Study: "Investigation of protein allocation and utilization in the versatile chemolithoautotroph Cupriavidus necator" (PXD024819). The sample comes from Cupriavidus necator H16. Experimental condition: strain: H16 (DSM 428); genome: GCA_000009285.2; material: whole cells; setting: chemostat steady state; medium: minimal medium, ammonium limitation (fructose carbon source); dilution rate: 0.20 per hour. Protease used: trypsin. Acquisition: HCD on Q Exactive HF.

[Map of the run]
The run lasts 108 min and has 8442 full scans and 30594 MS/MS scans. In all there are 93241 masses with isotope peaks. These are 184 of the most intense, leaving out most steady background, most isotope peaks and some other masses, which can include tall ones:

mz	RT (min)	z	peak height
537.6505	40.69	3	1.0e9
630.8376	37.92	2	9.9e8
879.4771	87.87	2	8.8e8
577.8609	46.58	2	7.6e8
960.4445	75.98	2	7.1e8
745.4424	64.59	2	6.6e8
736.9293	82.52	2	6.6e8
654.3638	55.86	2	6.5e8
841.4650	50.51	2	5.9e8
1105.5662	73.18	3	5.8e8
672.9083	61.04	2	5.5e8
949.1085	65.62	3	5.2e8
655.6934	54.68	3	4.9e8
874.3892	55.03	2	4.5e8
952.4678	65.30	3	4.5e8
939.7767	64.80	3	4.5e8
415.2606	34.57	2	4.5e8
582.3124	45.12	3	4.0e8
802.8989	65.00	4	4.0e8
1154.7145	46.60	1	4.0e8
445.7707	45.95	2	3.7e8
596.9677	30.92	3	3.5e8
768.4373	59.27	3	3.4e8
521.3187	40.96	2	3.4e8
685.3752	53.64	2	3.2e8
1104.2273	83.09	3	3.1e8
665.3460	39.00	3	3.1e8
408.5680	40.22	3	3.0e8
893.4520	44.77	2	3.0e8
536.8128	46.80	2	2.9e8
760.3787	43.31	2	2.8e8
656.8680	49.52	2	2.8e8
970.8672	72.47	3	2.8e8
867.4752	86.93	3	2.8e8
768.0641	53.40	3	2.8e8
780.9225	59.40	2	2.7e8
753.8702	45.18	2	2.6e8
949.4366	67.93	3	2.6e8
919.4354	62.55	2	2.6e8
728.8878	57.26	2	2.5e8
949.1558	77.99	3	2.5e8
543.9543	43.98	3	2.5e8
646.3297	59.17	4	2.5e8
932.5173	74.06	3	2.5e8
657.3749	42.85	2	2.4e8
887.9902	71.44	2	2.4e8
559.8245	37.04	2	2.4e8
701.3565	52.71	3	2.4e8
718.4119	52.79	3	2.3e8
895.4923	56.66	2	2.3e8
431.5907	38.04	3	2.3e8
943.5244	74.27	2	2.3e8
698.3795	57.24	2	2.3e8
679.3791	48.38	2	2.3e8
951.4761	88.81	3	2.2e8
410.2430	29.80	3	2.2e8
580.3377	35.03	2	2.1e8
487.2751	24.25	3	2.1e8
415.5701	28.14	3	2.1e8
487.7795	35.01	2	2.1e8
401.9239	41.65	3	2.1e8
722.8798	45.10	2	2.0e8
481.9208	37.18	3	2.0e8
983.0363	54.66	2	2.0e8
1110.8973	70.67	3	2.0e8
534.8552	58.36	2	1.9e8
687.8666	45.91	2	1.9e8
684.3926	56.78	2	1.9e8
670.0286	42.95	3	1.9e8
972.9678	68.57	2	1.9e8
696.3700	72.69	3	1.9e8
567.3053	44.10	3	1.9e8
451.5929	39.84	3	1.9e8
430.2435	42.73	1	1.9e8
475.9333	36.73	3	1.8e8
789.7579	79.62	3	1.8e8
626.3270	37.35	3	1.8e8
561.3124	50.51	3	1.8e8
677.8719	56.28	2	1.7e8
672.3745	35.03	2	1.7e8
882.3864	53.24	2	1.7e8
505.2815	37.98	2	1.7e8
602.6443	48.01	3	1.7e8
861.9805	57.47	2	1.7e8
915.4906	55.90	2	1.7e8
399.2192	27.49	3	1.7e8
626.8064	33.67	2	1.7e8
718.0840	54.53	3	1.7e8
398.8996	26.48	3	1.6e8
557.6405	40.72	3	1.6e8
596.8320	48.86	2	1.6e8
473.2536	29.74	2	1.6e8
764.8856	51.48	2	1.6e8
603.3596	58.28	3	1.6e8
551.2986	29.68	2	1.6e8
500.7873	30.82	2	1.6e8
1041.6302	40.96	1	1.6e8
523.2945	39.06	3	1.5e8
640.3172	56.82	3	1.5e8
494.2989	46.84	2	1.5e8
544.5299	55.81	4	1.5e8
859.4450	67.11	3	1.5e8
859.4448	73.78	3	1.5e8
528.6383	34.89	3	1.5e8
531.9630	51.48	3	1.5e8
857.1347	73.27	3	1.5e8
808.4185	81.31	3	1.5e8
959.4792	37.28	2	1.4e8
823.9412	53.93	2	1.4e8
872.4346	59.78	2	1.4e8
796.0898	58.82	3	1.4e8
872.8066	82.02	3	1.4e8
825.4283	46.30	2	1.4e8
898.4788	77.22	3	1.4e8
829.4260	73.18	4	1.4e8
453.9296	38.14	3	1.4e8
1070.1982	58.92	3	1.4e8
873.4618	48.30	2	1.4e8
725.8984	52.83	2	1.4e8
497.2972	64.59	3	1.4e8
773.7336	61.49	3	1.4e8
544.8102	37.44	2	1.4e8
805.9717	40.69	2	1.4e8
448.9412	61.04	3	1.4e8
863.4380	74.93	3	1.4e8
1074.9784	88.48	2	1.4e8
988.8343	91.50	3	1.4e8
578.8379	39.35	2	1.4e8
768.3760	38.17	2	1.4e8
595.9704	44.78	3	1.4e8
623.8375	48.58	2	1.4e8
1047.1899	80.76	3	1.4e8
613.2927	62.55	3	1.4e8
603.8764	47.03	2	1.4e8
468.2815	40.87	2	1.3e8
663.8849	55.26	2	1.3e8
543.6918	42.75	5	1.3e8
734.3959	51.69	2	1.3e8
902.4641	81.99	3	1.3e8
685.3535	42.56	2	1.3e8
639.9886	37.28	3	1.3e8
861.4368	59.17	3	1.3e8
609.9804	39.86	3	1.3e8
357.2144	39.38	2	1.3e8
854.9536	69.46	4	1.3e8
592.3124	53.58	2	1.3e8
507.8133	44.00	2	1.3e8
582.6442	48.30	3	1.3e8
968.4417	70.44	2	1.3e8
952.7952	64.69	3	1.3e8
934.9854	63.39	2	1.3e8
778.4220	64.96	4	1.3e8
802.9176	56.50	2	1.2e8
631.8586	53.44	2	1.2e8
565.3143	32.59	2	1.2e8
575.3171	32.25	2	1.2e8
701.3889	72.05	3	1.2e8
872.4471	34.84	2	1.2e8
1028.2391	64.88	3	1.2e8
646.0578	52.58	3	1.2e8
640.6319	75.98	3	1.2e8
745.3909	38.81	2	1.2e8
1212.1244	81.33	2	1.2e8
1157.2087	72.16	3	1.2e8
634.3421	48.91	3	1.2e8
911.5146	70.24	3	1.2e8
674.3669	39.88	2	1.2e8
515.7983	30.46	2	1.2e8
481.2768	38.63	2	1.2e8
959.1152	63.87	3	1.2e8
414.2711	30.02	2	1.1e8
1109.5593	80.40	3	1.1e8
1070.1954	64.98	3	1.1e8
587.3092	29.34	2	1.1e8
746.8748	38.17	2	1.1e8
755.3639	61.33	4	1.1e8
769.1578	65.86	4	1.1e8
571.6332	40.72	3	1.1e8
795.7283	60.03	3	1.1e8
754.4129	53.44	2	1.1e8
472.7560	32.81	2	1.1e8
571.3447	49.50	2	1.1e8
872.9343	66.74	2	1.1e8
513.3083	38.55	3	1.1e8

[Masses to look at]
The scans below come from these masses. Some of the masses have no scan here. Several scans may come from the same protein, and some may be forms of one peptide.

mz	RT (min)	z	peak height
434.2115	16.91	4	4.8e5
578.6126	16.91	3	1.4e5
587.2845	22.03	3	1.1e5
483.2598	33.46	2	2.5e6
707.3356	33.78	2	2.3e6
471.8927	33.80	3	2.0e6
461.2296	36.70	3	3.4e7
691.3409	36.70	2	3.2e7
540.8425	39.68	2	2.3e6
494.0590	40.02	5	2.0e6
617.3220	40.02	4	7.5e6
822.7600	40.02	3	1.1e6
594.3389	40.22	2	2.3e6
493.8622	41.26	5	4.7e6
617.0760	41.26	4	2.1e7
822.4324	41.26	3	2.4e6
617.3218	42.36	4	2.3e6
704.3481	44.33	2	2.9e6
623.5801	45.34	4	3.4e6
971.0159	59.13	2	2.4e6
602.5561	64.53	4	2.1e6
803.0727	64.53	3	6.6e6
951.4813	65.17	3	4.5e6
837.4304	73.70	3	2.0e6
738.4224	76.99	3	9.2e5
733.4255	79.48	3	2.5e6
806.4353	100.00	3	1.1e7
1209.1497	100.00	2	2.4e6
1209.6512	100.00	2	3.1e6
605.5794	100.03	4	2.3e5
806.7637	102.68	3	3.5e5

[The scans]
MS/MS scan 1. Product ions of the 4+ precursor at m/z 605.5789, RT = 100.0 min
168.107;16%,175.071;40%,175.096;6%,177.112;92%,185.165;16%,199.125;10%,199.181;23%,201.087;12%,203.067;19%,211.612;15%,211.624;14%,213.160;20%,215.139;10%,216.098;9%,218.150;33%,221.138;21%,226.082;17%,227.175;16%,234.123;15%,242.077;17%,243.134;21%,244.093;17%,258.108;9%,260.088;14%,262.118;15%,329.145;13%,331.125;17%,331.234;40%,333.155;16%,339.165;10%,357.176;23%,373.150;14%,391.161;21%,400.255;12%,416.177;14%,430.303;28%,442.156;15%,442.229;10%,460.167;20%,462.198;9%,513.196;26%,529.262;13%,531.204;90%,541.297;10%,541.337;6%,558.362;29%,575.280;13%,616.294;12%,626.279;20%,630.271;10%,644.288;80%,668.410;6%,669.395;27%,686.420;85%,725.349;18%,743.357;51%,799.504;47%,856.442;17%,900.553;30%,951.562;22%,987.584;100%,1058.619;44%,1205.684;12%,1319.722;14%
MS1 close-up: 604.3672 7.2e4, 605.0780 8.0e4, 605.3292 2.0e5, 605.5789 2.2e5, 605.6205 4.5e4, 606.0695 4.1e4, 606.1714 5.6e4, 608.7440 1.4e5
Fragment assignments:
- y9, 987.584
- b6, 531.204
- y6, 686.420
- b7, 644.288
- b8, 743.357
- y7, 799.504
- y10, 1058.619
- y3, 331.234
- a2, 175.071
- y2, 218.150
- y8, 900.553
- y5, 558.362
- y4, 430.303
- y6-17, 669.395
- b6-18, 513.196
- internal IL-28, 199.181
- internal LEN, 357.176
- internal LE, 243.134
- internal ENF, 391.161
- b5, 460.167
- b7-18, 626.279
- internal IV, 213.160
- b2, 203.067
- b8-18, 725.349
- b4, 331.125
- b3-18, 242.077
- internal EN-18, 226.082
- b9, 856.442
- internal EN, 244.093
- internal NFA, 333.155
- internal IL, 227.175
- internal IV-28, 185.165
- b5-18, 442.156
- internal NF, 262.118
- internal NF-28, 234.123
- y12, 1319.722
- internal ENF-18, 373.150
- b3, 260.088
- internal GAEA, 329.145
- y7(2+), 400.255
- a7, 616.294
- y11, 1205.684
- internal AE, 201.087
- internal TL, 215.139
- internal LEN-18, 339.165
- internal ENFA, 462.198
- internal SGA, 216.098
- internal GAE, 258.108
- y5-17, 541.337
Peptide call: DSGAEAIVILENFASTLQQVLAK at M+2
Assignment confidence: 98%
Other contenders: none
From: Long-chain-fatty-acid--CoA ligase (fadD3, Q0K6K9)

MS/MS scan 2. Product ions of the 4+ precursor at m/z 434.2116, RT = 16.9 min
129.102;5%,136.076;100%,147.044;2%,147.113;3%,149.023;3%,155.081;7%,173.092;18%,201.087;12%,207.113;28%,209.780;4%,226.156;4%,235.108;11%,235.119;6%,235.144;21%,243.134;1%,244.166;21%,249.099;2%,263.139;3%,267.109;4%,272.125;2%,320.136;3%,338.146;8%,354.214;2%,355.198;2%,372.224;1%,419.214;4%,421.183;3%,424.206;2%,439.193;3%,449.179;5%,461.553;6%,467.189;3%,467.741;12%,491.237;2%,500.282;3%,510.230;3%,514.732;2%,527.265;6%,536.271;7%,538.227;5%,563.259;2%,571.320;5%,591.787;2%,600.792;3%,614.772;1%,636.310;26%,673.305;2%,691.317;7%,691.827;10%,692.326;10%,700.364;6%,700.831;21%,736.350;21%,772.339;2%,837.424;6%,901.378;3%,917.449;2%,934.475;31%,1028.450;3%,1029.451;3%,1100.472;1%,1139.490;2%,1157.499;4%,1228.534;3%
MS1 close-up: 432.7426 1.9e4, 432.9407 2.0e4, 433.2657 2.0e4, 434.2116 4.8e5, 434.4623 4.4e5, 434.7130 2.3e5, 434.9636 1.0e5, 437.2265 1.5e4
Fragment assignments:
- imm Y, 136.076
- y8, 934.475
- internal YA-28, 207.113
- y11(2+), 636.310
- y12(2+), 700.831
- y2, 244.166
- a2, 235.144
- y13(2+), 736.350
- internal AE-28, 173.092
- internal AE, 201.087
- y8(2+), 467.741
- internal YA, 235.108
- y12-18(2+) isotope, 692.326
- y12-18(2+), 691.827
- internal AEH, 338.146
- y9(2+), 536.271
- internal PHEAQQ, 691.317
- y7, 837.424
- y9-18(2+), 527.265
- internal HP, 235.119
- y6, 700.364
- y5, 571.320
- y1-18, 129.102
- internal EH, 267.109
- y2-18, 226.156
- y7(2+), 419.214
- y10(2+), 600.792
- b2, 263.139
- internal EAEH, 467.189
- y1, 147.113
- y4, 500.282
- internal AEH-18, 320.136
- y8-17, 917.449
- y3-17, 355.198
- y10-18(2+), 591.787
- y13(3+), 491.237
- internal EH-18, 249.099
- internal PHEAQ, 563.259
- y3-18, 354.214
- internal AEA, 272.125
- y3, 372.224
Peptide call: VYAEAEHPHEAQQPK
Assignment confidence: 99%
Other contenders: none
From: Large ribosomal subunit protein uL13 (rplM, Q0KED9)

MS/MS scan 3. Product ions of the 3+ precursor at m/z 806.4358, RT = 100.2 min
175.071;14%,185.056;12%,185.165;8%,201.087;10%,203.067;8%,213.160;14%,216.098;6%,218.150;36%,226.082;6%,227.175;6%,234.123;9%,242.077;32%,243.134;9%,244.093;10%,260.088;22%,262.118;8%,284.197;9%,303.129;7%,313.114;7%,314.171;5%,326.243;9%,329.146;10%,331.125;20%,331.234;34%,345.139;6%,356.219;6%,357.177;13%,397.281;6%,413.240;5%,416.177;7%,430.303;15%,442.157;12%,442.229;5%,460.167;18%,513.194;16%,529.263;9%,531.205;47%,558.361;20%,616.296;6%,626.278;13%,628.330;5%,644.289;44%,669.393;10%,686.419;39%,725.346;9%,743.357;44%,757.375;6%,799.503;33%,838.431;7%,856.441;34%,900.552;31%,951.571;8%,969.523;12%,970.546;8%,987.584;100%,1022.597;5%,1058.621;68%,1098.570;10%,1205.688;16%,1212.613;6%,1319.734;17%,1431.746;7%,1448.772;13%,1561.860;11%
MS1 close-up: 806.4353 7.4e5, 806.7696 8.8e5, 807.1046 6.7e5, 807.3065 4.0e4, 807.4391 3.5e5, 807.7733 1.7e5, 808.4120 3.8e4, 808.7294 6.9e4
Fragment assignments:
- y9, 987.584
- y10, 1058.621
- b6, 531.205
- b7, 644.289
- b8, 743.357
- y6, 686.419
- y2, 218.150
- y3, 331.234
- b9, 856.441
- y7, 799.503
- b3-18, 242.077
- y8, 900.552
- b3, 260.088
- y5, 558.361
- b4, 331.125
- b5, 460.167
- y12, 1319.734
- b6-18, 513.194
- y11, 1205.688
- y4, 430.303
- internal IV, 213.160
- a2, 175.071
- internal LEN, 357.177
- b7-18, 626.278
- y13, 1448.772
- b10, 969.523
- b2-18, 185.056
- b5-18, 442.157
- y14, 1561.860
- y6-17, 669.393
- internal GAEA, 329.146
- internal EN, 244.093
- internal AE, 201.087
- b11, 1098.570
- internal AIV, 284.197
- internal LE, 243.134
- internal NF-28, 234.123
- b8-18, 725.346
- internal IVI, 326.243
- b2, 203.067
- internal NF, 262.118
- internal IV-28, 185.165
- y13-17, 1431.746
- a4, 303.129
- b4-18, 313.114
- b9-18, 838.431
- a7, 616.296
- internal SGAE, 345.139
- internal IL, 227.175
- internal EN-18, 226.082
- b12, 1212.613
- internal AIVI, 397.281
- internal SGA, 216.098
- internal ILE, 356.219
- internal EAI, 314.171
- internal EAIV, 413.240
Peptide call: DSGAEAIVILENFASTLQQVLAK
Assignment confidence: 99%
Other contenders: none
From: Long-chain-fatty-acid--CoA ligase (fadD3, Q0K6K9)

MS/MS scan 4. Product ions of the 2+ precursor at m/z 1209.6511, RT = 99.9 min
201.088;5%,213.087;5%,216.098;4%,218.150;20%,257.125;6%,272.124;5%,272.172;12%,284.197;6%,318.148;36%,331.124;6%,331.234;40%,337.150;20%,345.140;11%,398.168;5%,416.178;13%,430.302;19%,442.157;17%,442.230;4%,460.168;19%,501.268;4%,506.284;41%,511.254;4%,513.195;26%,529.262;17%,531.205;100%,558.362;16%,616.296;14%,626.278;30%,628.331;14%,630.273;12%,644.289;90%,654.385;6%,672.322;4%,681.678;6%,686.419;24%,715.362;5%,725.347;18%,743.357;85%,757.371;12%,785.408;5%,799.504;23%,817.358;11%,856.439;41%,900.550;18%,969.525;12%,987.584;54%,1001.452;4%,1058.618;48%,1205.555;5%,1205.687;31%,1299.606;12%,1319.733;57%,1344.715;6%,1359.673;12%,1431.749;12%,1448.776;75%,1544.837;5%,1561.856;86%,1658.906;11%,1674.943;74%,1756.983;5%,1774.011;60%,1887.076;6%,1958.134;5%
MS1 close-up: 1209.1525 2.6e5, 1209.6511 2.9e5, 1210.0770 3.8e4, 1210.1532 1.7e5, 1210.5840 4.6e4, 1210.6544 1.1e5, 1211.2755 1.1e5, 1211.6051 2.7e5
Fragment assignments:
- b6, 531.205
- b7, 644.289
- y14, 1561.856
- b8, 743.357
- y13, 1448.776
- y15, 1674.943
- y16, 1774.011
- y12, 1319.733
- y9, 987.584
- y10, 1058.618
- b9, 856.439
- y3, 331.234
- y11, 1205.687
- b7-18, 626.278
- b6-18, 513.195
- y6, 686.419
- y7, 799.504
- y2, 218.150
- b5, 460.168
- y4, 430.302
- y8, 900.550
- b8-18, 725.347
- b5-18, 442.157
- y5, 558.362
- a7, 616.296
- b13, 1359.673
- y13-17, 1431.749
- b10, 969.525
- internal SGAE, 345.140
- b4, 331.124
- internal AIV, 284.197
- internal QQ, 257.125
- y18, 1958.134
- internal AE, 201.088
- internal AEA, 272.124
- y14-17, 1544.837
- y16-17, 1756.983
- a8, 715.362
- internal SGA, 216.098
Peptide call: DSGAEAIVILENFASTLQQVLAK at M+1
Assignment confidence: 99%
Other contenders: none
From: Long-chain-fatty-acid--CoA ligase (fadD3, Q0K6K9)

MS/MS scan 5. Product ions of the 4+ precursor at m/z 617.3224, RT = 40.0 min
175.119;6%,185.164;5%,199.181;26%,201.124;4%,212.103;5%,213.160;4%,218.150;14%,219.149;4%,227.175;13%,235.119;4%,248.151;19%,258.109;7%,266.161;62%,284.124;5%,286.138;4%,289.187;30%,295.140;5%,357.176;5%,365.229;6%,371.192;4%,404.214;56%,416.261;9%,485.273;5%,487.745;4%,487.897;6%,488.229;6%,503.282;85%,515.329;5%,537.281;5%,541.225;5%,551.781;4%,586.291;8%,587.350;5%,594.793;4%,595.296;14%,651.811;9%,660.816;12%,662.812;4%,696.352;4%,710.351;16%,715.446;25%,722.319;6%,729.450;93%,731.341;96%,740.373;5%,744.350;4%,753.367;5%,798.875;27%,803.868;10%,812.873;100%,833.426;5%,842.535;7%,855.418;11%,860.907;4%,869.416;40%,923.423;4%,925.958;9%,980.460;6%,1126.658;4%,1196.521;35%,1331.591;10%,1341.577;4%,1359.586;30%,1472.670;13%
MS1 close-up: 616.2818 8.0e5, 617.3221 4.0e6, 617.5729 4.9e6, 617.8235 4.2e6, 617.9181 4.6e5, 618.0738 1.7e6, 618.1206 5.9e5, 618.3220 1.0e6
Fragment assignments:
- b14(2+), 812.873
- b13(2+), 731.341
- y7, 729.450
- y5, 503.282
- b2, 266.161
- y4, 404.214
- b15(2+), 869.416
- y3, 289.187
- internal II-28, 199.181
- b2-18, 248.151
- y2, 218.150
- internal II, 227.175
- b14-18(2+), 803.868
- b16(2+), 925.958
- internal N(deam)AA, 258.109
- y8, 842.535
- y7(2+), 365.229
- b13(3+) isotope, 488.229
- b13(3+), 487.897
- internal IV-28, 185.164
- b6, 740.373
- b9(2+), 537.281
- internal VN(deam)AA, 357.176
- b10(2+), 594.793
- y2-17, 201.124
- b8(2+), 487.745
- internal PH, 235.119
- internal IV, 213.160
- internal VN(deam)A, 286.138
- b15-17(2+), 860.907
Peptide call: HKPEFTPHVDTGDYIIIVN(deam)AAK
Assignment confidence: 99%
Other contenders: none
From: Large ribosomal subunit protein uL13 (rplM, Q0KED9)

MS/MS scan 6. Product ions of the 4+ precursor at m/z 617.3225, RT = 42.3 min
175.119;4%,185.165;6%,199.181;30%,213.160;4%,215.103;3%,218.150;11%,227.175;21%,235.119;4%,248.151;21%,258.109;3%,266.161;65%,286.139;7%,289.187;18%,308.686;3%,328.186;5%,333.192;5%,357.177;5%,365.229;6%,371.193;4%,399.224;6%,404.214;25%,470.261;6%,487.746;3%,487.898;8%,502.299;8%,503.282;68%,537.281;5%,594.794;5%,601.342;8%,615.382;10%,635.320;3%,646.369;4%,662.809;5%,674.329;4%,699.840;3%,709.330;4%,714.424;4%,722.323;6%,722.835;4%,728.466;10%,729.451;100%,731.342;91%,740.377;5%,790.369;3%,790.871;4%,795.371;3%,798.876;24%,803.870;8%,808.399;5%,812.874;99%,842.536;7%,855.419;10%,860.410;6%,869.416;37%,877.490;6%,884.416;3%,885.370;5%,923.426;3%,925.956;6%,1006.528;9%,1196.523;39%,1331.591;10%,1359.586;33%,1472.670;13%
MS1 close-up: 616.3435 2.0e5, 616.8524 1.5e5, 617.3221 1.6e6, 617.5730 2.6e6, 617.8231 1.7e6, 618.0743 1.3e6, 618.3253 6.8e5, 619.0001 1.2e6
The same precursor as scan 5, but 2 min later. The peaks in common include scan 5's b16(2+), y2, y3, y4, y5, y7, y7(2+) and y8.
Fragment assignments:
- y7, 729.451
- b14(2+), 812.874
- b13(2+), 731.342
- y5, 503.282
- b2, 266.161
- b15(2+), 869.416
- internal II-28, 199.181
- y4, 404.214
- internal II, 227.175
- b2-18, 248.151
- y3, 289.187
- y2, 218.150
- b13(3+), 487.898
- b14-18(2+), 803.870
- y8, 842.536
- internal VN(deam)A, 286.139
- y7(2+), 365.229
- internal IVN(deam)A, 399.224
- b16(2+), 925.956
- internal IV-28, 185.165
- b15-18(2+), 860.410
- internal VN(deam)AA, 357.177
- b9(2+), 537.281
- internal IVN(deam), 328.186
- b6, 740.377
- b10(2+), 594.794
- internal PH, 235.119
- b13-17(2+), 722.835
- internal IV, 213.160
- internal PEFTPH, 709.330
- internal N(deam)AA, 258.109
- b8(2+), 487.746
- y6(2+), 308.686
- internal VD, 215.103
Peptide call: HKPEFTPHVDTGDYIIIVN(deam)AAK
Assignment confidence: 99%
Other contenders: none
From: Large ribosomal subunit protein uL13 (rplM, Q0KED9)

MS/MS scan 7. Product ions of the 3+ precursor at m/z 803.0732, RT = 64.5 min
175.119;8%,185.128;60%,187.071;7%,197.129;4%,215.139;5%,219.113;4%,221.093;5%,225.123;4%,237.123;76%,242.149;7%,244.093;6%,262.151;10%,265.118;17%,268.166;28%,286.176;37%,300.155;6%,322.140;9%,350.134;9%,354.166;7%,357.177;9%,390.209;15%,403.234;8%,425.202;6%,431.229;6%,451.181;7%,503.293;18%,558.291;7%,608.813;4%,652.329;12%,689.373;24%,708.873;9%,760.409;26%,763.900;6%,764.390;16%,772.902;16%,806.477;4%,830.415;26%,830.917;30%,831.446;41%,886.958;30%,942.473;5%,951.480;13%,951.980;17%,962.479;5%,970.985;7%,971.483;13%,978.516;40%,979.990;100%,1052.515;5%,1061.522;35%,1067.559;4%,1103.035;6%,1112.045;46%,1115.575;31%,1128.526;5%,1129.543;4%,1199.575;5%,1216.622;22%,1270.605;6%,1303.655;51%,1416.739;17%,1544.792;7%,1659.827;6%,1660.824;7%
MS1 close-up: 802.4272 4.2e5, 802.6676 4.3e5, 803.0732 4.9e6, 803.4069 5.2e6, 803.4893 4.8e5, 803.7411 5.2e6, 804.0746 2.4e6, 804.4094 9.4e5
Fragment assignments:
- y17(2+), 979.990
- internal TY-28, 237.123
- b2, 185.128
- y11, 1303.655
- y19(2+), 1112.045
- y7, 831.446
- y8, 978.516
- b3, 286.176
- y18(2+), 1061.522
- y9, 1115.575
- y15(2+), 886.958
- y14(2+) isotope, 830.917
- b3-18, 268.166
- y6, 760.409
- y14(2+), 830.415
- y5, 689.373
- y10, 1216.622
- y4, 503.293
- y12, 1416.739
- y16(2+) isotope, 951.980
- internal TY, 265.118
- y13(2+), 772.902
- y13-17(2+), 764.390
- y3, 390.209
- y17-17(2+), 971.483
- y16(2+), 951.480
- y11(2+), 652.329
- y2, 262.151
- internal TYG, 322.140
- y12(2+), 708.873
- internal YGE, 350.134
- internal LDQ, 357.177
- y1, 175.119
- y9(2+), 558.291
- y17-18(2+), 970.985
- y13, 1544.792
- internal GE, 187.071
- y14 isotope, 1660.824
- internal TYGE, 451.181
- internal QL, 242.149
- internal GEL, 300.155
- y19-18(2+), 1103.035
- internal DQ, 244.093
- y13-18(2+), 763.900
- b4-18, 431.229
- y14, 1659.827
- internal IT, 215.139
- internal YG, 221.093
- y16-18(2+), 942.473
- y18-18(2+), 1052.515
- y10(2+), 608.813
- internal IT-18, 197.129
- internal FA, 219.113
Peptide call: AITYGELDQLSTHFAAWLQSR
Assignment confidence: 99%
Other contenders: none
From: Long-chain-fatty-acid--CoA ligase (fadD3, Q0K6K9)

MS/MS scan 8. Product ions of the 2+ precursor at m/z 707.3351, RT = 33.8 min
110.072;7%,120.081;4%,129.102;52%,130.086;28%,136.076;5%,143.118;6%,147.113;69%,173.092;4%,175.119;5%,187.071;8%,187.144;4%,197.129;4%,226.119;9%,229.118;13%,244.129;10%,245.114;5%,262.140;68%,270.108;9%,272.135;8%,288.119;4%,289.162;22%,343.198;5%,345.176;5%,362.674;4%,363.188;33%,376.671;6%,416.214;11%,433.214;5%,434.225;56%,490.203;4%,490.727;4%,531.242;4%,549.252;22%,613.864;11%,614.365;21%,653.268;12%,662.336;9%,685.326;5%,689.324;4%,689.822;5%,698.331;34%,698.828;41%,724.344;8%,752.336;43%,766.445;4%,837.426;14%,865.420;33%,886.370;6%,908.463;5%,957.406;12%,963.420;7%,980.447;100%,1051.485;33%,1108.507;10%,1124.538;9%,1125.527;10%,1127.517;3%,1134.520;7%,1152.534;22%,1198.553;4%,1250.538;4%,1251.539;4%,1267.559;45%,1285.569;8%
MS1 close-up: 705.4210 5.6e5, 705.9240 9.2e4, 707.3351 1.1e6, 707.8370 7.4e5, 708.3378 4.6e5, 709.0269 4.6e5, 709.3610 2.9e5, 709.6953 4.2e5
Fragment assignments:
- b7, 980.447
- y1, 147.113
- y2, 262.140
- y4, 434.225
- y1-18, 129.102
- b10, 1267.559
- b5, 752.336
- precursor-17(2+), 698.828
- precursor-18(2+), 698.331
- b6, 865.420
- y3, 363.188
- b8, 1051.485
- y1-17, 130.086
- b9, 1152.534
- y5, 549.252
- a6, 837.426
- internal ID, 229.118
- b4, 653.268
- y4-18, 416.214
- y2-18, 244.129
- y6, 662.336
- a9, 1124.538
- internal DAT-18, 270.108
- b2, 272.135
- internal DA, 187.071
- a5, 724.344
- b7-17, 963.420
- b9-18, 1134.520
- b5(2+), 376.671
- b6(2+), 433.214
- y2-17, 245.114
- y3-18, 345.176
- imm Y, 136.076
- b3, 490.203
- y5-18, 531.242
- internal AT, 173.092
- internal DAT, 288.119
- b7(2+), 490.727
- b10-17 isotope, 1251.539
- b10-17, 1250.538
Peptide call: RDW(diox)YVIDATDK
Assignment confidence: 90%
Other contenders: none
From: Large ribosomal subunit protein uL13 (rplM, Q0KED9)

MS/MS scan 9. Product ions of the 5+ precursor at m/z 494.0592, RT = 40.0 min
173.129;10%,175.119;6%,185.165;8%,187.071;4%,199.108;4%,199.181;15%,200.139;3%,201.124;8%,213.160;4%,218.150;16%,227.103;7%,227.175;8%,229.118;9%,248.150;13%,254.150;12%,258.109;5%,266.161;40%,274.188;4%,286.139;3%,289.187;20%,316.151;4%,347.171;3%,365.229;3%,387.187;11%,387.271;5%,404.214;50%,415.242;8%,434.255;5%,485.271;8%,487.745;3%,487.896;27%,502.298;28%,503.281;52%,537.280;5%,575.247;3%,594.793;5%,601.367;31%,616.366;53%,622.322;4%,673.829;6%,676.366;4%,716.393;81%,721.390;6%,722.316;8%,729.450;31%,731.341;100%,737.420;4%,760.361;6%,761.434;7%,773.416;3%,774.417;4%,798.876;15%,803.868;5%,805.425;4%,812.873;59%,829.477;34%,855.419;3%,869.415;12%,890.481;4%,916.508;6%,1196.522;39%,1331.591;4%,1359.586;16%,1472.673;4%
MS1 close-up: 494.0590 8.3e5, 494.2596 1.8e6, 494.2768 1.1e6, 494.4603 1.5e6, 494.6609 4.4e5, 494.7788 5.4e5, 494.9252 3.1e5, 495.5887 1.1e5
Same neutral mass as scan 5, in a different charge state and at about the same time. Recurring here: scan 5's b14(2+), b15(2+), y2, y3, y4, y5, y7 and y7(2+).
Fragment assignments:
- b13(2+), 731.341
- b14(2+), 812.873
- y6, 616.366
- y5, 503.281
- y4, 404.214
- b2, 266.161
- y7, 729.450
- b13(3+), 487.896
- y3, 289.187
- y2, 218.150
- internal II-28, 199.181
- b2-18, 248.150
- b15(2+), 869.415
- y4-17, 387.187
- y2-17, 201.124
- internal II, 227.175
- internal IV-28, 185.165
- internal PE, 227.103
- b12(2+), 673.829
- b9(2+), 537.280
- internal N(deam)AA, 258.109
- b14-18(2+), 803.868
- b10(2+), 594.793
- internal VDT, 316.151
- internal IV, 213.160
- internal N(deam)A, 187.071
- internal TP, 199.108
- internal VN(deam)A, 286.139
- b8(2+), 487.745
- y7(2+), 365.229
- y2-18, 200.139
Peptide call: HKPEFTPHVDTGDYIIIVN(deam)AAK
Assignment confidence: 99%
Other contenders: none
From: Large ribosomal subunit protein uL13 (rplM, Q0KED9)

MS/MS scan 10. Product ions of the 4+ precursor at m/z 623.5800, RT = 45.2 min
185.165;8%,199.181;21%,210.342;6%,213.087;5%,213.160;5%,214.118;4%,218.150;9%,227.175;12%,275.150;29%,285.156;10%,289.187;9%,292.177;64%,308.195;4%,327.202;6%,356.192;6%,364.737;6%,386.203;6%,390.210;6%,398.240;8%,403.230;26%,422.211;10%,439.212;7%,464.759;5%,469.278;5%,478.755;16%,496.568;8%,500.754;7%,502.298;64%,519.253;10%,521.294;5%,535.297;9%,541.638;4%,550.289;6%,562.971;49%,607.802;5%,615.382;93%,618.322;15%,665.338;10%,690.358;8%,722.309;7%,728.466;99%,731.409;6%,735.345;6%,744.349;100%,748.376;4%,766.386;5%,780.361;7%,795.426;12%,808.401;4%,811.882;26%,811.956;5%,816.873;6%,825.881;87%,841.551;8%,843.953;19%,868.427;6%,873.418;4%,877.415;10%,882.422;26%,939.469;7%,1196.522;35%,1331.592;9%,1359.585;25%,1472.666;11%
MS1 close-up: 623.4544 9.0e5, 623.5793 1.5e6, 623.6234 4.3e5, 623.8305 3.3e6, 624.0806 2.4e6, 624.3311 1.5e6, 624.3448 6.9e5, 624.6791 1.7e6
Fragment assignments:
- b13(2+), 744.349
- y7, 728.466
- y6, 615.382
- b14(2+), 825.881
- b2, 292.177
- y5, 502.298
- b2-17, 275.150
- b15(2+), 882.422
- y4, 403.230
- internal II-28, 199.181
- internal II, 227.175
- b5, 665.338
- internal VNA, 285.156
- y3, 289.187
- y2, 218.150
- b13(3+), 496.568
- y8, 841.551
- internal IV-28, 185.165
- internal IVNA, 398.240
- b8(2+), 500.754
- y4-17, 386.203
- internal VNAA, 356.192
- b14-18(2+), 816.873
- b9(2+), 550.289
- b13-18(2+), 735.345
- internal IVN, 327.202
- y7(2+), 364.737
- b6, 766.386
- internal IV, 213.160
- b10(2+), 607.802
- internal VN, 214.118
- b15-18(2+), 873.418
- b6-18, 748.376
- y6(2+), 308.195
Peptide call: (+26)-HKPEFTPHVDTGDYIIIVNAAK
Assignment confidence: 60%
Other contenders: something unlisted (confidence 40%)
From: Large ribosomal subunit protein uL13 (rplM, Q0KED9), if the peptide is right

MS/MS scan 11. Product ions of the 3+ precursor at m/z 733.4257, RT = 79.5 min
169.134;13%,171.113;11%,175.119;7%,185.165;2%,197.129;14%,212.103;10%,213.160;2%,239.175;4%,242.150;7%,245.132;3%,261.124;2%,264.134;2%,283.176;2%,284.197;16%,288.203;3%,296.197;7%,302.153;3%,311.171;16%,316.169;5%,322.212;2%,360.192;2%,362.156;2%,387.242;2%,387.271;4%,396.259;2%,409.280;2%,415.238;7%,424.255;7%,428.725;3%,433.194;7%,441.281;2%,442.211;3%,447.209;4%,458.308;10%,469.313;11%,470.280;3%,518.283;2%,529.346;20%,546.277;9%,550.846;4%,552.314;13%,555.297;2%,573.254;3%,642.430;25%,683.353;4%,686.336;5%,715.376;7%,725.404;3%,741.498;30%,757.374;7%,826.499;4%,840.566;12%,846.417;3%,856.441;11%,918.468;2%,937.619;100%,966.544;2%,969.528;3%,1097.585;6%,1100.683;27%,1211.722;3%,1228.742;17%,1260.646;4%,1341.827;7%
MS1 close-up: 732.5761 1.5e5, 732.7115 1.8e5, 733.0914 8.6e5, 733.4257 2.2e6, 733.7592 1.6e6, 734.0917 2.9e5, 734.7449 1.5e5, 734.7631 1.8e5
Fragment assignments:
- y9, 937.619
- y7, 741.498
- y10, 1100.683
- y6, 642.430
- y5, 529.346
- y11, 1228.742
- b3, 284.197
- internal PNV, 311.171
- internal PV, 197.129
- internal PNVLQ, 552.314
- internal PV-28, 169.134
- y8, 840.566
- b2, 171.113
- y9(2+), 469.313
- b8, 856.441
- y4, 458.308
- internal PN, 212.103
- b5, 546.277
- b7, 757.374
- internal PNVL, 424.255
- internal PNVLQY, 715.376
- b4, 415.238
- internal LQ, 242.150
- y12, 1341.827
- internal PVV, 296.197
- y1, 175.119
- b10, 1097.585
- internal AIM, 316.169
- y10(2+), 550.846
- b11, 1260.646
- y15(2+), 826.499
- y3, 387.271
- internal AIMM, 447.209
- b9, 969.528
- internal MPNV, 442.211
- internal IM, 245.132
- y2, 288.203
- y11-17, 1211.722
- y4-17, 441.281
- a4, 387.242
- a5, 518.283
- internal YPV, 360.192
- internal YP, 261.124
- internal PVVL, 409.280
- internal VL, 213.160
- internal VL-28, 185.165
Peptide call: VAIMMPNVLQYPVVLAAVLR at M+1
Assignment confidence: 99%
Other contenders: none
From: Long-chain-fatty-acid--CoA ligase (fadD3, Q0K6K9)

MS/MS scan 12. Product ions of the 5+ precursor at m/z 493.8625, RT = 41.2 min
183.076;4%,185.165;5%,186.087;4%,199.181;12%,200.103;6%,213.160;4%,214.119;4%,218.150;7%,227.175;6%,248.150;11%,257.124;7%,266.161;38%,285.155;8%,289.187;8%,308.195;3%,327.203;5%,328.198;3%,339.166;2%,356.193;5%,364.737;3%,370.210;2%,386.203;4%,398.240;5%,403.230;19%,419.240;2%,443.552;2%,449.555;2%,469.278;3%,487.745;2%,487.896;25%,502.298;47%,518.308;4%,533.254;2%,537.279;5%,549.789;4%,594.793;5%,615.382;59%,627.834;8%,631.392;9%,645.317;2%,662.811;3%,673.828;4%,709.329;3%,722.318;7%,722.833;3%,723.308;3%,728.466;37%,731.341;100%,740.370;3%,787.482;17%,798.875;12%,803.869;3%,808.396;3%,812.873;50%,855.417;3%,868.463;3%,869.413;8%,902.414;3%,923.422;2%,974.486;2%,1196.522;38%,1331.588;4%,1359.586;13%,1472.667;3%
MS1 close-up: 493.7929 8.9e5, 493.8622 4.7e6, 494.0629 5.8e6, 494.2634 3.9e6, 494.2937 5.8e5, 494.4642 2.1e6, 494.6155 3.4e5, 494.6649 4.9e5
Relative to scan 9, this peptide measures about 0.98 Da lighter. Recurring here: that scan's b10(2+), b12(2+), b13(2+), b13(3+), b14(2+), b15(2+), y2 and y3. Moved by the same mass, divided by the ion's charge: scan 9's y4 to 403.230, y5 to 502.298, y6 to 615.382, y7 to 728.466, y7(2+) to 364.737.
Fragment assignments:
- b13(2+), 731.341
- y6, 615.382
- b14(2+), 812.873
- y5, 502.298
- b2, 266.161
- y7, 728.466
- b13(3+), 487.896
- y4, 403.230
- internal II-28, 199.181
- b2-18, 248.150
- b15(2+), 869.413
- internal VNA, 285.155
- y3, 289.187
- y2, 218.150
- internal II, 227.175
- internal IVN, 327.203
- b9(2+), 537.279
- b10(2+), 594.793
- internal IV-28, 185.165
- internal IVNA, 398.240
- y4-17, 386.203
- b12(2+), 673.828
- internal NA, 186.087
- internal VN, 214.119
- internal IV, 213.160
- b14-18(2+), 803.869
- internal PEFTPH, 709.329
- b13-17(2+), 722.833
- y7(2+), 364.737
- y6(2+), 308.195
- b6, 740.370
- b8(2+), 487.745
- b12(3+), 449.555
- b8, 974.486
- b11(2+), 645.317
Peptide call: HKPEFTPHVDTGDYIIIVNAAK
Assignment confidence: 99%
Other contenders: none
From: Large ribosomal subunit protein uL13 (rplM, Q0KED9)
Probable co-eluting peptide: AQGVLVFPR/2 at m/z 493.79, with b2 200.103, b3 257.124, b4 356.193, y3 419.240, b5 469.278, y4 518.308, y5 631.392, y7 787.482

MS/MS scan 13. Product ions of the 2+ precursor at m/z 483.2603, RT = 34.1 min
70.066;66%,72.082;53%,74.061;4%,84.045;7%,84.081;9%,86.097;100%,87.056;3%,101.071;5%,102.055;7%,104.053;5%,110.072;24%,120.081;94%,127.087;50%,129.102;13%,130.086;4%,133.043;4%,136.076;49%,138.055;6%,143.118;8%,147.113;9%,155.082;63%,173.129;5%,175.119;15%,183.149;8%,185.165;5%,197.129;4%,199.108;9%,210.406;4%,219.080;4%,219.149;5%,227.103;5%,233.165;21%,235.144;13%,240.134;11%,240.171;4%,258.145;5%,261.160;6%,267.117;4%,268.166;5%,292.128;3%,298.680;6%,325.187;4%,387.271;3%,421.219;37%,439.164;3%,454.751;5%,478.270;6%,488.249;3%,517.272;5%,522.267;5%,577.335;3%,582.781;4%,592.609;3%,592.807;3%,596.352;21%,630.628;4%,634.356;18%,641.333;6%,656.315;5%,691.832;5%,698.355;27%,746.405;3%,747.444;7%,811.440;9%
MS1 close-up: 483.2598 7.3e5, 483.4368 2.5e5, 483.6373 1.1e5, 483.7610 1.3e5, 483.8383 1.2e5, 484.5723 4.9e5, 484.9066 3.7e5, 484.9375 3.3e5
Fragment assignments:
- imm L/I, 86.097
- imm P, 70.066
- b2, 155.082
- a2, 127.087
- imm Y, 136.076
- y6, 698.355
- y6-64, 634.356
- y1-18, 129.102
- y1, 147.113
- y7, 811.440
- imm K-17, 84.081
- y7-64, 747.444
- y5, 641.333
- y4, 478.270
- y8(2+), 454.751
- b3, 268.166
- imm M, 104.053
- y1-17, 130.086
- a3, 240.171
- b4, 325.187
- internal AM(ox), 219.080
- b5, 488.249
- internal GYA, 292.128
- internal GYAM(ox), 439.164
- y5-64, 577.335
Peptide call: GPLGYAM(ox)IK
Assignment confidence: 99%
Other contenders: none
From: Large ribosomal subunit protein uL13 (rplM, Q0KED9)

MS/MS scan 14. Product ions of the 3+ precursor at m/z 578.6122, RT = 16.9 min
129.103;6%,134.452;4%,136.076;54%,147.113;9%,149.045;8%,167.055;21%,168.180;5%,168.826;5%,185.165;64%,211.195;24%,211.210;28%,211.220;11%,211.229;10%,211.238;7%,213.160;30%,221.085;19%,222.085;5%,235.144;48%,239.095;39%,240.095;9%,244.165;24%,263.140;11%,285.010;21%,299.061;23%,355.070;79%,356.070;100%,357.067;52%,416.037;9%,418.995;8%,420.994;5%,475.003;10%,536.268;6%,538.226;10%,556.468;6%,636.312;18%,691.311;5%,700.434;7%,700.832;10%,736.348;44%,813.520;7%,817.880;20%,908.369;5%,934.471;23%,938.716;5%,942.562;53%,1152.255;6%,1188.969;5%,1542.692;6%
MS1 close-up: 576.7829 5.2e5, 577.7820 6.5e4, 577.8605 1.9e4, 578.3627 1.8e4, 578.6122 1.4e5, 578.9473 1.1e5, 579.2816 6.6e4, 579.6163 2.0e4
The same neutral mass as scan 2, in a different charge state and at about the same time. Recurring here: scan 2's b2, y1, y2, y8, y9(2+), y11(2+), y12(2+) and y13(2+).
Fragment assignments:
- imm Y, 136.076
- a2, 235.144
- y13(2+), 736.348
- y2, 244.165
- y8, 934.471
- y14(2+), 817.880
- y11(2+), 636.312
- b2, 263.140
- y12(2+), 700.832
- y1, 147.113
- y9(2+), 536.268
- y1-18, 129.103
- internal PHEAQQ, 691.311
Peptide call: VYAEAEHPHEAQQPK
Assignment confidence: 99%
Other contenders: none
From: Large ribosomal subunit protein uL13 (rplM, Q0KED9)

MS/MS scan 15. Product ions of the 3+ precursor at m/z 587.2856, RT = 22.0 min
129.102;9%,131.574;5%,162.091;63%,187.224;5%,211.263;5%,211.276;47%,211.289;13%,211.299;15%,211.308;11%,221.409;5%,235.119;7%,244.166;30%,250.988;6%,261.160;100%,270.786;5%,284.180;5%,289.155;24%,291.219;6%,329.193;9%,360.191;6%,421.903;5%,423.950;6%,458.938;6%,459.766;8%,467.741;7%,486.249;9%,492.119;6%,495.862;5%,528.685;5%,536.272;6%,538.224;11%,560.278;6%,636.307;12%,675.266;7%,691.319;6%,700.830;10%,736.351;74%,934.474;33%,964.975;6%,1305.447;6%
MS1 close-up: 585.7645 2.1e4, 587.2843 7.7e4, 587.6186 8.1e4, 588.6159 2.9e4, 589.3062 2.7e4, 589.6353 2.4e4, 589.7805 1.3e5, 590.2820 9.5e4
Compared with scan 2, this peptide measures about 26.02 Da heavier. Shared peaks include scan 2's y2, y8, y8(2+), y9(2+), y11(2+), y12(2+) and y13(2+). Moved by the same mass: that scan's b2 to 289.155.
Fragment assignments:
- a2, 261.160
- y13(2+), 736.351
- y8, 934.474
- y2, 244.166
- b2, 289.155
- y11(2+), 636.307
- y12(2+), 700.830
- y1-18, 129.102
- y8(2+), 467.741
- internal HP, 235.119
- b5, 560.278
- internal PHEAQQ, 691.319
- y9(2+), 536.272
- b3, 360.191
Peptide call: (+26)-VYAEAEHPHEAQQPK
Assignment confidence: 70%
Other contenders: something unlisted (confidence 30%)
From: Large ribosomal subunit protein uL13 (rplM, Q0KED9), if the peptide is right

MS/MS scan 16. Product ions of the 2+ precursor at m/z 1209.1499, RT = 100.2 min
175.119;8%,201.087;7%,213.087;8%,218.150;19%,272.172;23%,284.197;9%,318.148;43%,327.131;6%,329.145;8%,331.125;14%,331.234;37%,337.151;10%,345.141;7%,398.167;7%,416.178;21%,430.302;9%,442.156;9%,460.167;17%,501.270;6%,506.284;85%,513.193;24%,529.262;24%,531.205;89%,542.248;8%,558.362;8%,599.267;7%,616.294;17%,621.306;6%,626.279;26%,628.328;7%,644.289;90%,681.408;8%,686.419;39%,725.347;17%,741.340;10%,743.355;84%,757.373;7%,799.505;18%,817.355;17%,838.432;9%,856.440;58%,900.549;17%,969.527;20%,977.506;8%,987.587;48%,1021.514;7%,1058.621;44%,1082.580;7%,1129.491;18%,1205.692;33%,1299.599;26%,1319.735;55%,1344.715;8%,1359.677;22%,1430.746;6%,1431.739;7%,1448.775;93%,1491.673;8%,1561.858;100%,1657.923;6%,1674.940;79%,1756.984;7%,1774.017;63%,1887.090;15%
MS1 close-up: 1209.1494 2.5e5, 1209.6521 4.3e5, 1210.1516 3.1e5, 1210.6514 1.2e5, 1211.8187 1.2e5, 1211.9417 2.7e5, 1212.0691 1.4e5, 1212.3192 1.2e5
Same neutral mass as scan 3, at another charge and at about the same time. Shared peaks include that scan's y7, y8, y9, y10, y11, y12, y13 and y14.
Fragment assignments:
- y14, 1561.858
- y13, 1448.775
- b7, 644.289
- b6, 531.205
- b8, 743.355
- y15, 1674.940
- y16, 1774.017
- b9, 856.440
- y12, 1319.735
- y9, 987.587
- y10, 1058.621
- y6, 686.419
- y3, 331.234
- y11, 1205.692
- b7-18, 626.279
- b6-18, 513.193
- b13, 1359.677
- b10, 969.527
- y2, 218.150
- y7, 799.505
- a7, 616.294
- b8-18, 725.347
- b5, 460.167
- y8, 900.549
- y17, 1887.090
- b4, 331.125
- y4, 430.302
- b5-18, 442.156
- b9-18, 838.432
- internal AIV, 284.197
- y5, 558.362
- internal GAEA, 329.145
- y16-17, 1756.984
- internal SGAE, 345.141
- y13-17, 1431.739
- internal AE, 201.087
- y15-17, 1657.923
Peptide call: DSGAEAIVILENFASTLQQVLAK
Assignment confidence: 99%
Other contenders: none
From: Long-chain-fatty-acid--CoA ligase (fadD3, Q0K6K9)

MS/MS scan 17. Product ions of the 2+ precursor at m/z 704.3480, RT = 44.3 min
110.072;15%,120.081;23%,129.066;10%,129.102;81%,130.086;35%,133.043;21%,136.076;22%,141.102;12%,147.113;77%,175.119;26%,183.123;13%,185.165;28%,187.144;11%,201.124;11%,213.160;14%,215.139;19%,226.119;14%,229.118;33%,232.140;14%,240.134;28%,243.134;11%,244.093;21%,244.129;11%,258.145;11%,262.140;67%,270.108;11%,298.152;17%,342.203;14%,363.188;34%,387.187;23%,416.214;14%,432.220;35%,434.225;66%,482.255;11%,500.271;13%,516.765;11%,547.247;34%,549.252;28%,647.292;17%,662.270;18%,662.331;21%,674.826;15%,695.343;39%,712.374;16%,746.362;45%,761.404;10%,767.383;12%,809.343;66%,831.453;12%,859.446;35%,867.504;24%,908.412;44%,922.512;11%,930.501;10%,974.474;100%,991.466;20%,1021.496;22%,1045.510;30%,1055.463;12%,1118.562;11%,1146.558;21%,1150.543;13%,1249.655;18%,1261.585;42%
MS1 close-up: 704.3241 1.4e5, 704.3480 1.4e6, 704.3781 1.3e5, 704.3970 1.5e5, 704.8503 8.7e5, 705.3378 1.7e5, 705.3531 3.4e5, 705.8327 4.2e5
Against scan 8, this peptide measures about 5.97 Da lighter. The peaks in common include that scan's y1, y2, y3, y4, y5 and y6. Moved by the same mass: that scan's b4 to 647.292, b5 to 746.362, b6 to 859.446, b7 to 974.474, b8 to 1045.510.
Fragment assignments:
- b7, 974.474
- y1-18, 129.102
- y1, 147.113
- y2, 262.140
- y4, 434.225
- b5, 746.362
- b10, 1261.585
- precursor-18(2+), 695.343
- b6, 859.446
- y1-17, 130.086
- y3, 363.188
- internal ID, 229.118
- b8, 1045.510
- internal VI-28, 185.165
- y5, 549.252
- imm Y, 136.076
- b9, 1146.558
- y6, 662.331
- b2, 298.152
- b4, 647.292
- y4-18, 416.214
- internal VI, 213.160
- b1, 183.123
- a6, 831.453
- y2-18, 244.129
- internal ID-28, 201.124
- a9, 1118.562
- y7, 761.404
Peptide call: (+26)-RDWYVIDATDK
Assignment confidence: 80%
Other contenders: something unlisted (confidence 20%)
From: Large ribosomal subunit protein uL13 (rplM, Q0KED9), if the peptide is right

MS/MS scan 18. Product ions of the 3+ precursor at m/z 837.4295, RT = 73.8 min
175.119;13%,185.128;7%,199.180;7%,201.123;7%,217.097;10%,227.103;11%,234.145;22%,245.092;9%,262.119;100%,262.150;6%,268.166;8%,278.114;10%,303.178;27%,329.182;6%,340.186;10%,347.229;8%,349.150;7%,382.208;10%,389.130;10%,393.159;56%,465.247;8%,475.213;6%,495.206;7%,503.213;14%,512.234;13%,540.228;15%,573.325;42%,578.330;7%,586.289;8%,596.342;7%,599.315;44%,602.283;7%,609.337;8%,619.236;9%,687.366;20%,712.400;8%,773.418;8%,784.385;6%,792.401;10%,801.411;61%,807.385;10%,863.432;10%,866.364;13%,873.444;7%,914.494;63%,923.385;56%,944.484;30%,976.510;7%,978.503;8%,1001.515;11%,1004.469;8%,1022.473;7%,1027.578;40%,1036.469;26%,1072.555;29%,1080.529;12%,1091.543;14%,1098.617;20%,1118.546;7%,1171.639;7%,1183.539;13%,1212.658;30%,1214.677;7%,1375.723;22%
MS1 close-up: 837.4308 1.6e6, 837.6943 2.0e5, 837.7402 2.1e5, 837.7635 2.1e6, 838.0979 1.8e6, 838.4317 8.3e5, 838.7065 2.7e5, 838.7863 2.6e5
Fragment assignments:
- b2, 262.119
- y8, 914.494
- y7, 801.411
- b3, 393.159
- y5, 573.325
- y9, 1027.578
- y11, 1212.658
- y2, 234.145
- y12, 1375.723
- y6, 687.366
- y10, 1098.617
- b4, 540.228
- a4, 512.234
- internal PE, 227.103
- internal PEI, 340.186
- internal YN, 278.114
- internal PAVN, 382.208
- b7, 807.385
- b2-17, 245.092
- y3, 347.229
- internal PAV, 268.166
- b9-18, 1004.469
- b9, 1022.473
- internal IS, 201.123
- internal PAVNTL, 596.342
- internal YNA, 349.150
- internal AL, 185.128
- internal NTL, 329.182
- y7-17, 784.385
Peptide call: FNMFPAVNTLYNALINNPEISK
Assignment confidence: 50%
Other contenders: FNMFPAVNTLYNALLNNPEISK (confidence 50%)
From: Long-chain-fatty-acid--CoA ligase (fadD3, Q0K6K9)

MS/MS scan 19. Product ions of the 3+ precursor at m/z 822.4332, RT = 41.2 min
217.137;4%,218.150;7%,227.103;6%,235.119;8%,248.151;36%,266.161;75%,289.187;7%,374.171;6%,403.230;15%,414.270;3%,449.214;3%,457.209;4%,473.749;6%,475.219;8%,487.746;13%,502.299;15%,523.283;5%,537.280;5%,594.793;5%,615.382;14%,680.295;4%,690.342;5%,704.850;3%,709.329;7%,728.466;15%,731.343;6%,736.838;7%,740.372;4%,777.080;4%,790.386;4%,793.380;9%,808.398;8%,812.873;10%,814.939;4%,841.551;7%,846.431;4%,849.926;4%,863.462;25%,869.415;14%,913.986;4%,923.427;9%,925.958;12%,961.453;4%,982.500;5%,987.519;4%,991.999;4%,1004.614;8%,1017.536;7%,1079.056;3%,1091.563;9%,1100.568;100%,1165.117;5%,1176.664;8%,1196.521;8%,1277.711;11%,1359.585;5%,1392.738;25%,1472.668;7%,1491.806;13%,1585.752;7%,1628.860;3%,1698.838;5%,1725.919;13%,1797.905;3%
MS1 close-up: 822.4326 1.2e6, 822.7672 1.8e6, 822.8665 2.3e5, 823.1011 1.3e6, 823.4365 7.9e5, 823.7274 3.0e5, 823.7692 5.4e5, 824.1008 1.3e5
Same neutral mass as scan 12, at another charge and at about the same time. The peaks in common include that scan's b14(2+), b15(2+), y2, y3, y4, y5, y6 and y7.
Fragment assignments:
- y20(2+), 1100.568
- b2, 266.161
- b2-18, 248.151
- y13, 1392.738
- y16(2+), 863.462
- y4, 403.230
- y5, 502.299
- y7, 728.466
- b15(2+), 869.415
- y6, 615.382
- b8(2+), 487.746
- y16, 1725.919
- y14, 1491.806
- b16(2+), 925.958
- y12, 1277.711
- b14(2+), 812.873
- y20-18(2+), 1091.563
- y9, 1004.614
- y11, 1176.664
- internal PEFT, 475.219
- internal PH, 235.119
- internal PEFTPH, 709.329
- y2, 218.150
- y8, 841.551
- y3, 289.187
- internal PE, 227.103
- b13(2+), 731.343
- internal PEF, 374.171
- b10(2+), 594.793
- b9(2+), 537.280
- b17(2+), 982.500
- b6, 740.372
- y18(2+), 987.519
- y15(2+), 814.939
- y17(2+), 913.986
- y15, 1628.860
- internal PHVD, 449.214
Peptide call: HKPEFTPHVDTGDYIIIVNAAK
Assignment confidence: 99%
Other contenders: none
From: Large ribosomal subunit protein uL13 (rplM, Q0KED9)

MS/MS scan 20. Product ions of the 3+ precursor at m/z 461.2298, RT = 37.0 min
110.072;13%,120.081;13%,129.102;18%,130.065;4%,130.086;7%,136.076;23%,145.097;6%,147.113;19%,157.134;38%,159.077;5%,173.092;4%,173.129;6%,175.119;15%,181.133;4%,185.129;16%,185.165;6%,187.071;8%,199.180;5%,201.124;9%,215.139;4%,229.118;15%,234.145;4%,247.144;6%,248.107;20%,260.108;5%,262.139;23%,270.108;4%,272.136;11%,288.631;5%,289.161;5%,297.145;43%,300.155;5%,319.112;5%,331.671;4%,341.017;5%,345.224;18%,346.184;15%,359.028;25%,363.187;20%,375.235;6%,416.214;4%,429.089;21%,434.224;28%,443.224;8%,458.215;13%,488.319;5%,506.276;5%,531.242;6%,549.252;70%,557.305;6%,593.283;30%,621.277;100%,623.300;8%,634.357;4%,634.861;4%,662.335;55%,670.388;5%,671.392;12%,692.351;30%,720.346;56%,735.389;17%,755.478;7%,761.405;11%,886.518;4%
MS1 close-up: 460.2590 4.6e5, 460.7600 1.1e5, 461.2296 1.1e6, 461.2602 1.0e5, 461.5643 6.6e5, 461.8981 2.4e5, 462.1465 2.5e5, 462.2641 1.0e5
Against scan 8, the neutral mass is about 31.99 Da lighter. Recurring here: that scan's b2, y1, y2, y3, y4, y5 and y6. Moved by the same mass: that scan's b3 to 458.215, b4 to 621.277, b5 to 720.346.
Fragment assignments:
- b4, 621.277
- y5, 549.252
- b5, 720.346
- y6, 662.335
- a4, 593.283
- a5, 692.351
- y4, 434.224
- imm Y, 136.076
- y2, 262.139
- y3, 363.187
- y1, 147.113
- y1-18, 129.102
- internal ID, 229.118
- b3, 458.215
- y7, 761.405
- b2, 272.136
- internal ID-28, 201.124
- internal DA, 187.071
- y1-17, 130.086
- y5-18, 531.242
- internal DA-28, 159.077
- internal IDA, 300.155
- y4-18, 416.214
- y3-18(2+), 173.092
- y6(2+), 331.671
Peptide call: RDWYVIDATDK
Assignment confidence: 99%
Other contenders: none
From: Large ribosomal subunit protein uL13 (rplM, Q0KED9)

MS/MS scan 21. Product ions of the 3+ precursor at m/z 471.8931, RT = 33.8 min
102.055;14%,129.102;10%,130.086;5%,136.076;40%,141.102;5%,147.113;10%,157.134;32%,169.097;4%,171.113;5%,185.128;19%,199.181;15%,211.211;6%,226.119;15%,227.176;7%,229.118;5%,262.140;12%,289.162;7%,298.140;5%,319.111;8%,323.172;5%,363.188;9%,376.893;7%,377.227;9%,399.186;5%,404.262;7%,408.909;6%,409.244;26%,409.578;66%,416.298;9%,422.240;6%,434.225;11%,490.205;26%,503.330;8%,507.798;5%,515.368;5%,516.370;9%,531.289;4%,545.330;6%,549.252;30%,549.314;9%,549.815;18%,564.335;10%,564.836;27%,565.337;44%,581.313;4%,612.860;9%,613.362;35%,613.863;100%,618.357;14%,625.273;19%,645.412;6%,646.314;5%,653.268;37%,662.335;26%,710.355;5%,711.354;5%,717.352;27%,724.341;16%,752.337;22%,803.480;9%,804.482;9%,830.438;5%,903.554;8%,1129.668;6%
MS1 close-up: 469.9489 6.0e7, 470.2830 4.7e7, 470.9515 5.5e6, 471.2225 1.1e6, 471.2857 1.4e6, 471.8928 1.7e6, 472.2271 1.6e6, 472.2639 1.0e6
Same neutral mass as scan 8, in a different charge state and at about the same time. Shared peaks include scan 8's b4, b5, y1, y2, y3, y4, y5 and y6.
Fragment assignments:
- imm Y, 136.076
- b4, 653.268
- y5, 549.252
- b3, 490.205
- y6, 662.335
- b5, 752.337
- b10-18(2+), 625.273
- a5, 724.341
- y2, 262.140
- y4, 434.225
- y1-18, 129.102
- y1, 147.113
- y3, 363.188
- y1-17, 130.086
Peptide call: RDW(diox)YVIDATDK
Assignment confidence: 85%
Other contenders: something unlisted (confidence 15%)
From: Large ribosomal subunit protein uL13 (rplM, Q0KED9)

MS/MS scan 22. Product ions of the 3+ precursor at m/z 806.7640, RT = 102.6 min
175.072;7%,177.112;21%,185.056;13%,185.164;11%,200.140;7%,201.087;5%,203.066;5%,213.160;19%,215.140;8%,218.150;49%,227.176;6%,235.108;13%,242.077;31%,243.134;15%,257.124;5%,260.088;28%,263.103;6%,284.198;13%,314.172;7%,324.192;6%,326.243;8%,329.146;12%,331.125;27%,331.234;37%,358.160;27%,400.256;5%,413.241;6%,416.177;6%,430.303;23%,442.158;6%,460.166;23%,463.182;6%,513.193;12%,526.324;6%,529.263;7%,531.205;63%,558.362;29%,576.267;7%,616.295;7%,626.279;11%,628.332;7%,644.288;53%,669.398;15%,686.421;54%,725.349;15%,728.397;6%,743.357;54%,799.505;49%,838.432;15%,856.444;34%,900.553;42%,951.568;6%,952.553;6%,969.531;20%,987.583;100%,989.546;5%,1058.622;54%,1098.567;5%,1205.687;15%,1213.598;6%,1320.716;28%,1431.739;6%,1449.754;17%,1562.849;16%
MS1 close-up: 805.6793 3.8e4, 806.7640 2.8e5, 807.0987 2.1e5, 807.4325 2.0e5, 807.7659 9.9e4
Compared with scan 3, the neutral mass is about 0.98 Da heavier. Shared peaks include scan 3's y4, y5, y6, y7, y8, y9, y10 and y11. Moved by the same mass: that scan's b12 to 1213.598, y12 to 1320.716, y13 to 1449.754, y14 to 1562.849.
Fragment assignments:
- y9, 987.583
- b6, 531.205
- b8, 743.357
- y10, 1058.622
- y6, 686.421
- b7, 644.288
- y2, 218.150
- y7, 799.505
- y8, 900.553
- y3, 331.234
- b9, 856.444
- b3-18, 242.077
- y5, 558.362
- y12, 1320.716
- b3, 260.088
- b4, 331.125
- internal LEN(deam), 358.160
- b5, 460.166
- y4, 430.303
- b10, 969.531
- internal IV, 213.160
- y13, 1449.754
- y14, 1562.849
- internal LE, 243.134
- b8-18, 725.349
- y11, 1205.687
- b9-18, 838.432
- y6-17, 669.398
- internal AIV, 284.198
- internal N(deam)F-28, 235.108
- b2-18, 185.056
- internal GAEA, 329.146
- b6-18, 513.193
- b7-18, 626.279
- internal IV-28, 185.164
- internal IVI, 326.243
- internal TL, 215.140
- internal EAI, 314.172
- y2-18, 200.140
- a2, 175.072
- a7, 616.295
- internal N(deam)F, 263.103
- internal IL, 227.176
- b12, 1213.598
- internal EN(deam)FA, 463.182
- b5-18, 442.158
- y13-18, 1431.739
- internal EAIV, 413.241
- internal AE, 201.087
- y7(2+), 400.256
- b2, 203.066
- internal QQ, 257.124
- b11, 1098.567
Peptide call: DSGAEAIVILEN(deam)FASTLQQVLAK
Assignment confidence: 99%
Other contenders: none
From: Long-chain-fatty-acid--CoA ligase (fadD3, Q0K6K9)

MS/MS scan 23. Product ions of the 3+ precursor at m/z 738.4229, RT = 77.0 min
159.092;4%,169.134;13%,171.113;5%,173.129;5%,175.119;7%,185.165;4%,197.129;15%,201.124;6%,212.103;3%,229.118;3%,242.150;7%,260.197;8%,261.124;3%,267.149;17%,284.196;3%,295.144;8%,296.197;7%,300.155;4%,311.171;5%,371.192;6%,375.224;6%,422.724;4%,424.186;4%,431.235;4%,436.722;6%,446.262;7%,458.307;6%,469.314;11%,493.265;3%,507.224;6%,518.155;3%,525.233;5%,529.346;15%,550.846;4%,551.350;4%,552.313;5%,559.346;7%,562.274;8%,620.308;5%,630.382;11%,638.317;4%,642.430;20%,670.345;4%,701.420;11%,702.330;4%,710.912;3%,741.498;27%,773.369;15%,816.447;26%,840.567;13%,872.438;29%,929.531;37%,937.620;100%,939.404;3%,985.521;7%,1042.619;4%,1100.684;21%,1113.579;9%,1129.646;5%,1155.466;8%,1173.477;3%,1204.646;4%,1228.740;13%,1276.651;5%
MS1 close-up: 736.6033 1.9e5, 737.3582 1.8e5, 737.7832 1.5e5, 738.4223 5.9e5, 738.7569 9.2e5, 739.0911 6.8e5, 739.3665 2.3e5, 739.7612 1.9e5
Fragment assignments:
- y9, 937.620
- b8, 872.438
- y7, 741.498
- y10, 1100.684
- y6, 642.430
- y5, 529.346
- b7, 773.369
- internal PV, 197.129
- internal PV-28, 169.134
- y11, 1228.740
- y8, 840.567
- y9(2+), 469.314
- b10, 1113.579
- b5, 562.274
- internal LQ, 242.150
- y1, 175.119
- internal PVV, 296.197
- b9, 985.521
- y4, 458.307
- b2, 171.113
- internal PNV, 311.171
- b11, 1276.651
- internal PNVLQ, 552.313
- y10(2+) isotope, 551.350
- y10(2+), 550.846
- b4, 431.235
- internal YP, 261.124
- b3, 284.196
- internal PN, 212.103
Peptide call: VAIM(ox)MPNVLQYPVVLAAVLR
Assignment confidence: 85%
Other contenders: VAIMM(ox)PNVLQYPVVLAAVLR (confidence 10%)
From: Long-chain-fatty-acid--CoA ligase (fadD3, Q0K6K9)

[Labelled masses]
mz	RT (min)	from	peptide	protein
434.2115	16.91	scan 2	VYAEAEHPHEAQQPK	rplM
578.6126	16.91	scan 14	VYAEAEHPHEAQQPK	rplM
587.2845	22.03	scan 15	(+26)-VYAEAEHPHEAQQPK (uncertain)	rplM, if the peptide is right
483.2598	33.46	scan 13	GPLGYAM(ox)IK	rplM
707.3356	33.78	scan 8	RDW(diox)YVIDATDK	rplM
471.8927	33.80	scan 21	RDW(diox)YVIDATDK	rplM
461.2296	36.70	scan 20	RDWYVIDATDK	rplM
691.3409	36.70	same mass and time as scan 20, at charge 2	RDWYVIDATDK	rplM
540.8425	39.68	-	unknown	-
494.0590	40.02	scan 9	HKPEFTPHVDTGDYIIIVN(deam)AAK	rplM
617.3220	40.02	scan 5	HKPEFTPHVDTGDYIIIVN(deam)AAK	rplM
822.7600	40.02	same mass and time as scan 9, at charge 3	HKPEFTPHVDTGDYIIIVN(deam)AAK	rplM
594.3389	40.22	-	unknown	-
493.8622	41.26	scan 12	HKPEFTPHVDTGDYIIIVNAAK	rplM
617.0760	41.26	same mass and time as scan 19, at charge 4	HKPEFTPHVDTGDYIIIVNAAK	rplM
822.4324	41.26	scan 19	HKPEFTPHVDTGDYIIIVNAAK	rplM
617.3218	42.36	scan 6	HKPEFTPHVDTGDYIIIVN(deam)AAK	rplM
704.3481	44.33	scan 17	(+26)-RDWYVIDATDK (uncertain)	rplM, if the peptide is right
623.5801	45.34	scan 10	(+26)-HKPEFTPHVDTGDYIIIVNAAK (uncertain)	rplM, if the peptide is right
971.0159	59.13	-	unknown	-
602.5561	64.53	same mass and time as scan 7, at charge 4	AITYGELDQLSTHFAAWLQSR	fadD3
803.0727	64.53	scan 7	AITYGELDQLSTHFAAWLQSR	fadD3
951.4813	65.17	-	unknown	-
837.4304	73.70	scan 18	FNMFPAVNTLYNALINNPEISK (I or L uncertain)	fadD3
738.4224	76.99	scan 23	VAIM(ox)MPNVLQYPVVLAAVLR (site uncertain)	fadD3
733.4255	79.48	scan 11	VAIMMPNVLQYPVVLAAVLR at M+1	fadD3
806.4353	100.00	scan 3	DSGAEAIVILENFASTLQQVLAK	fadD3
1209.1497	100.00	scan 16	DSGAEAIVILENFASTLQQVLAK	fadD3
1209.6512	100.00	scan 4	DSGAEAIVILENFASTLQQVLAK at M+1	fadD3
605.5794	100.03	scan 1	DSGAEAIVILENFASTLQQVLAK at M+2	fadD3
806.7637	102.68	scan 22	DSGAEAIVILEN(deam)FASTLQQVLAK	fadD3

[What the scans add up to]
- Scans 1, 3, 4, 7, 11, 16, 18, 22 and 23: 4 peptides of Long-chain-fatty-acid--CoA ligase (fadD3, Q0K6K9). These scans cover residues 48-68, 76-95, 118-140 and 303-324 of its 560 residues.
- Scans 2, 5, 6, 8, 9, 12, 13, 14, 19, 20 and 21: 4 peptides of Large ribosomal subunit protein uL13 (rplM, Q0KED9). These scans cover residues 13-23, 40-61, 112-120 and 124-138 of its 142 residues. Scans 10, 15 and 17 may belong here too.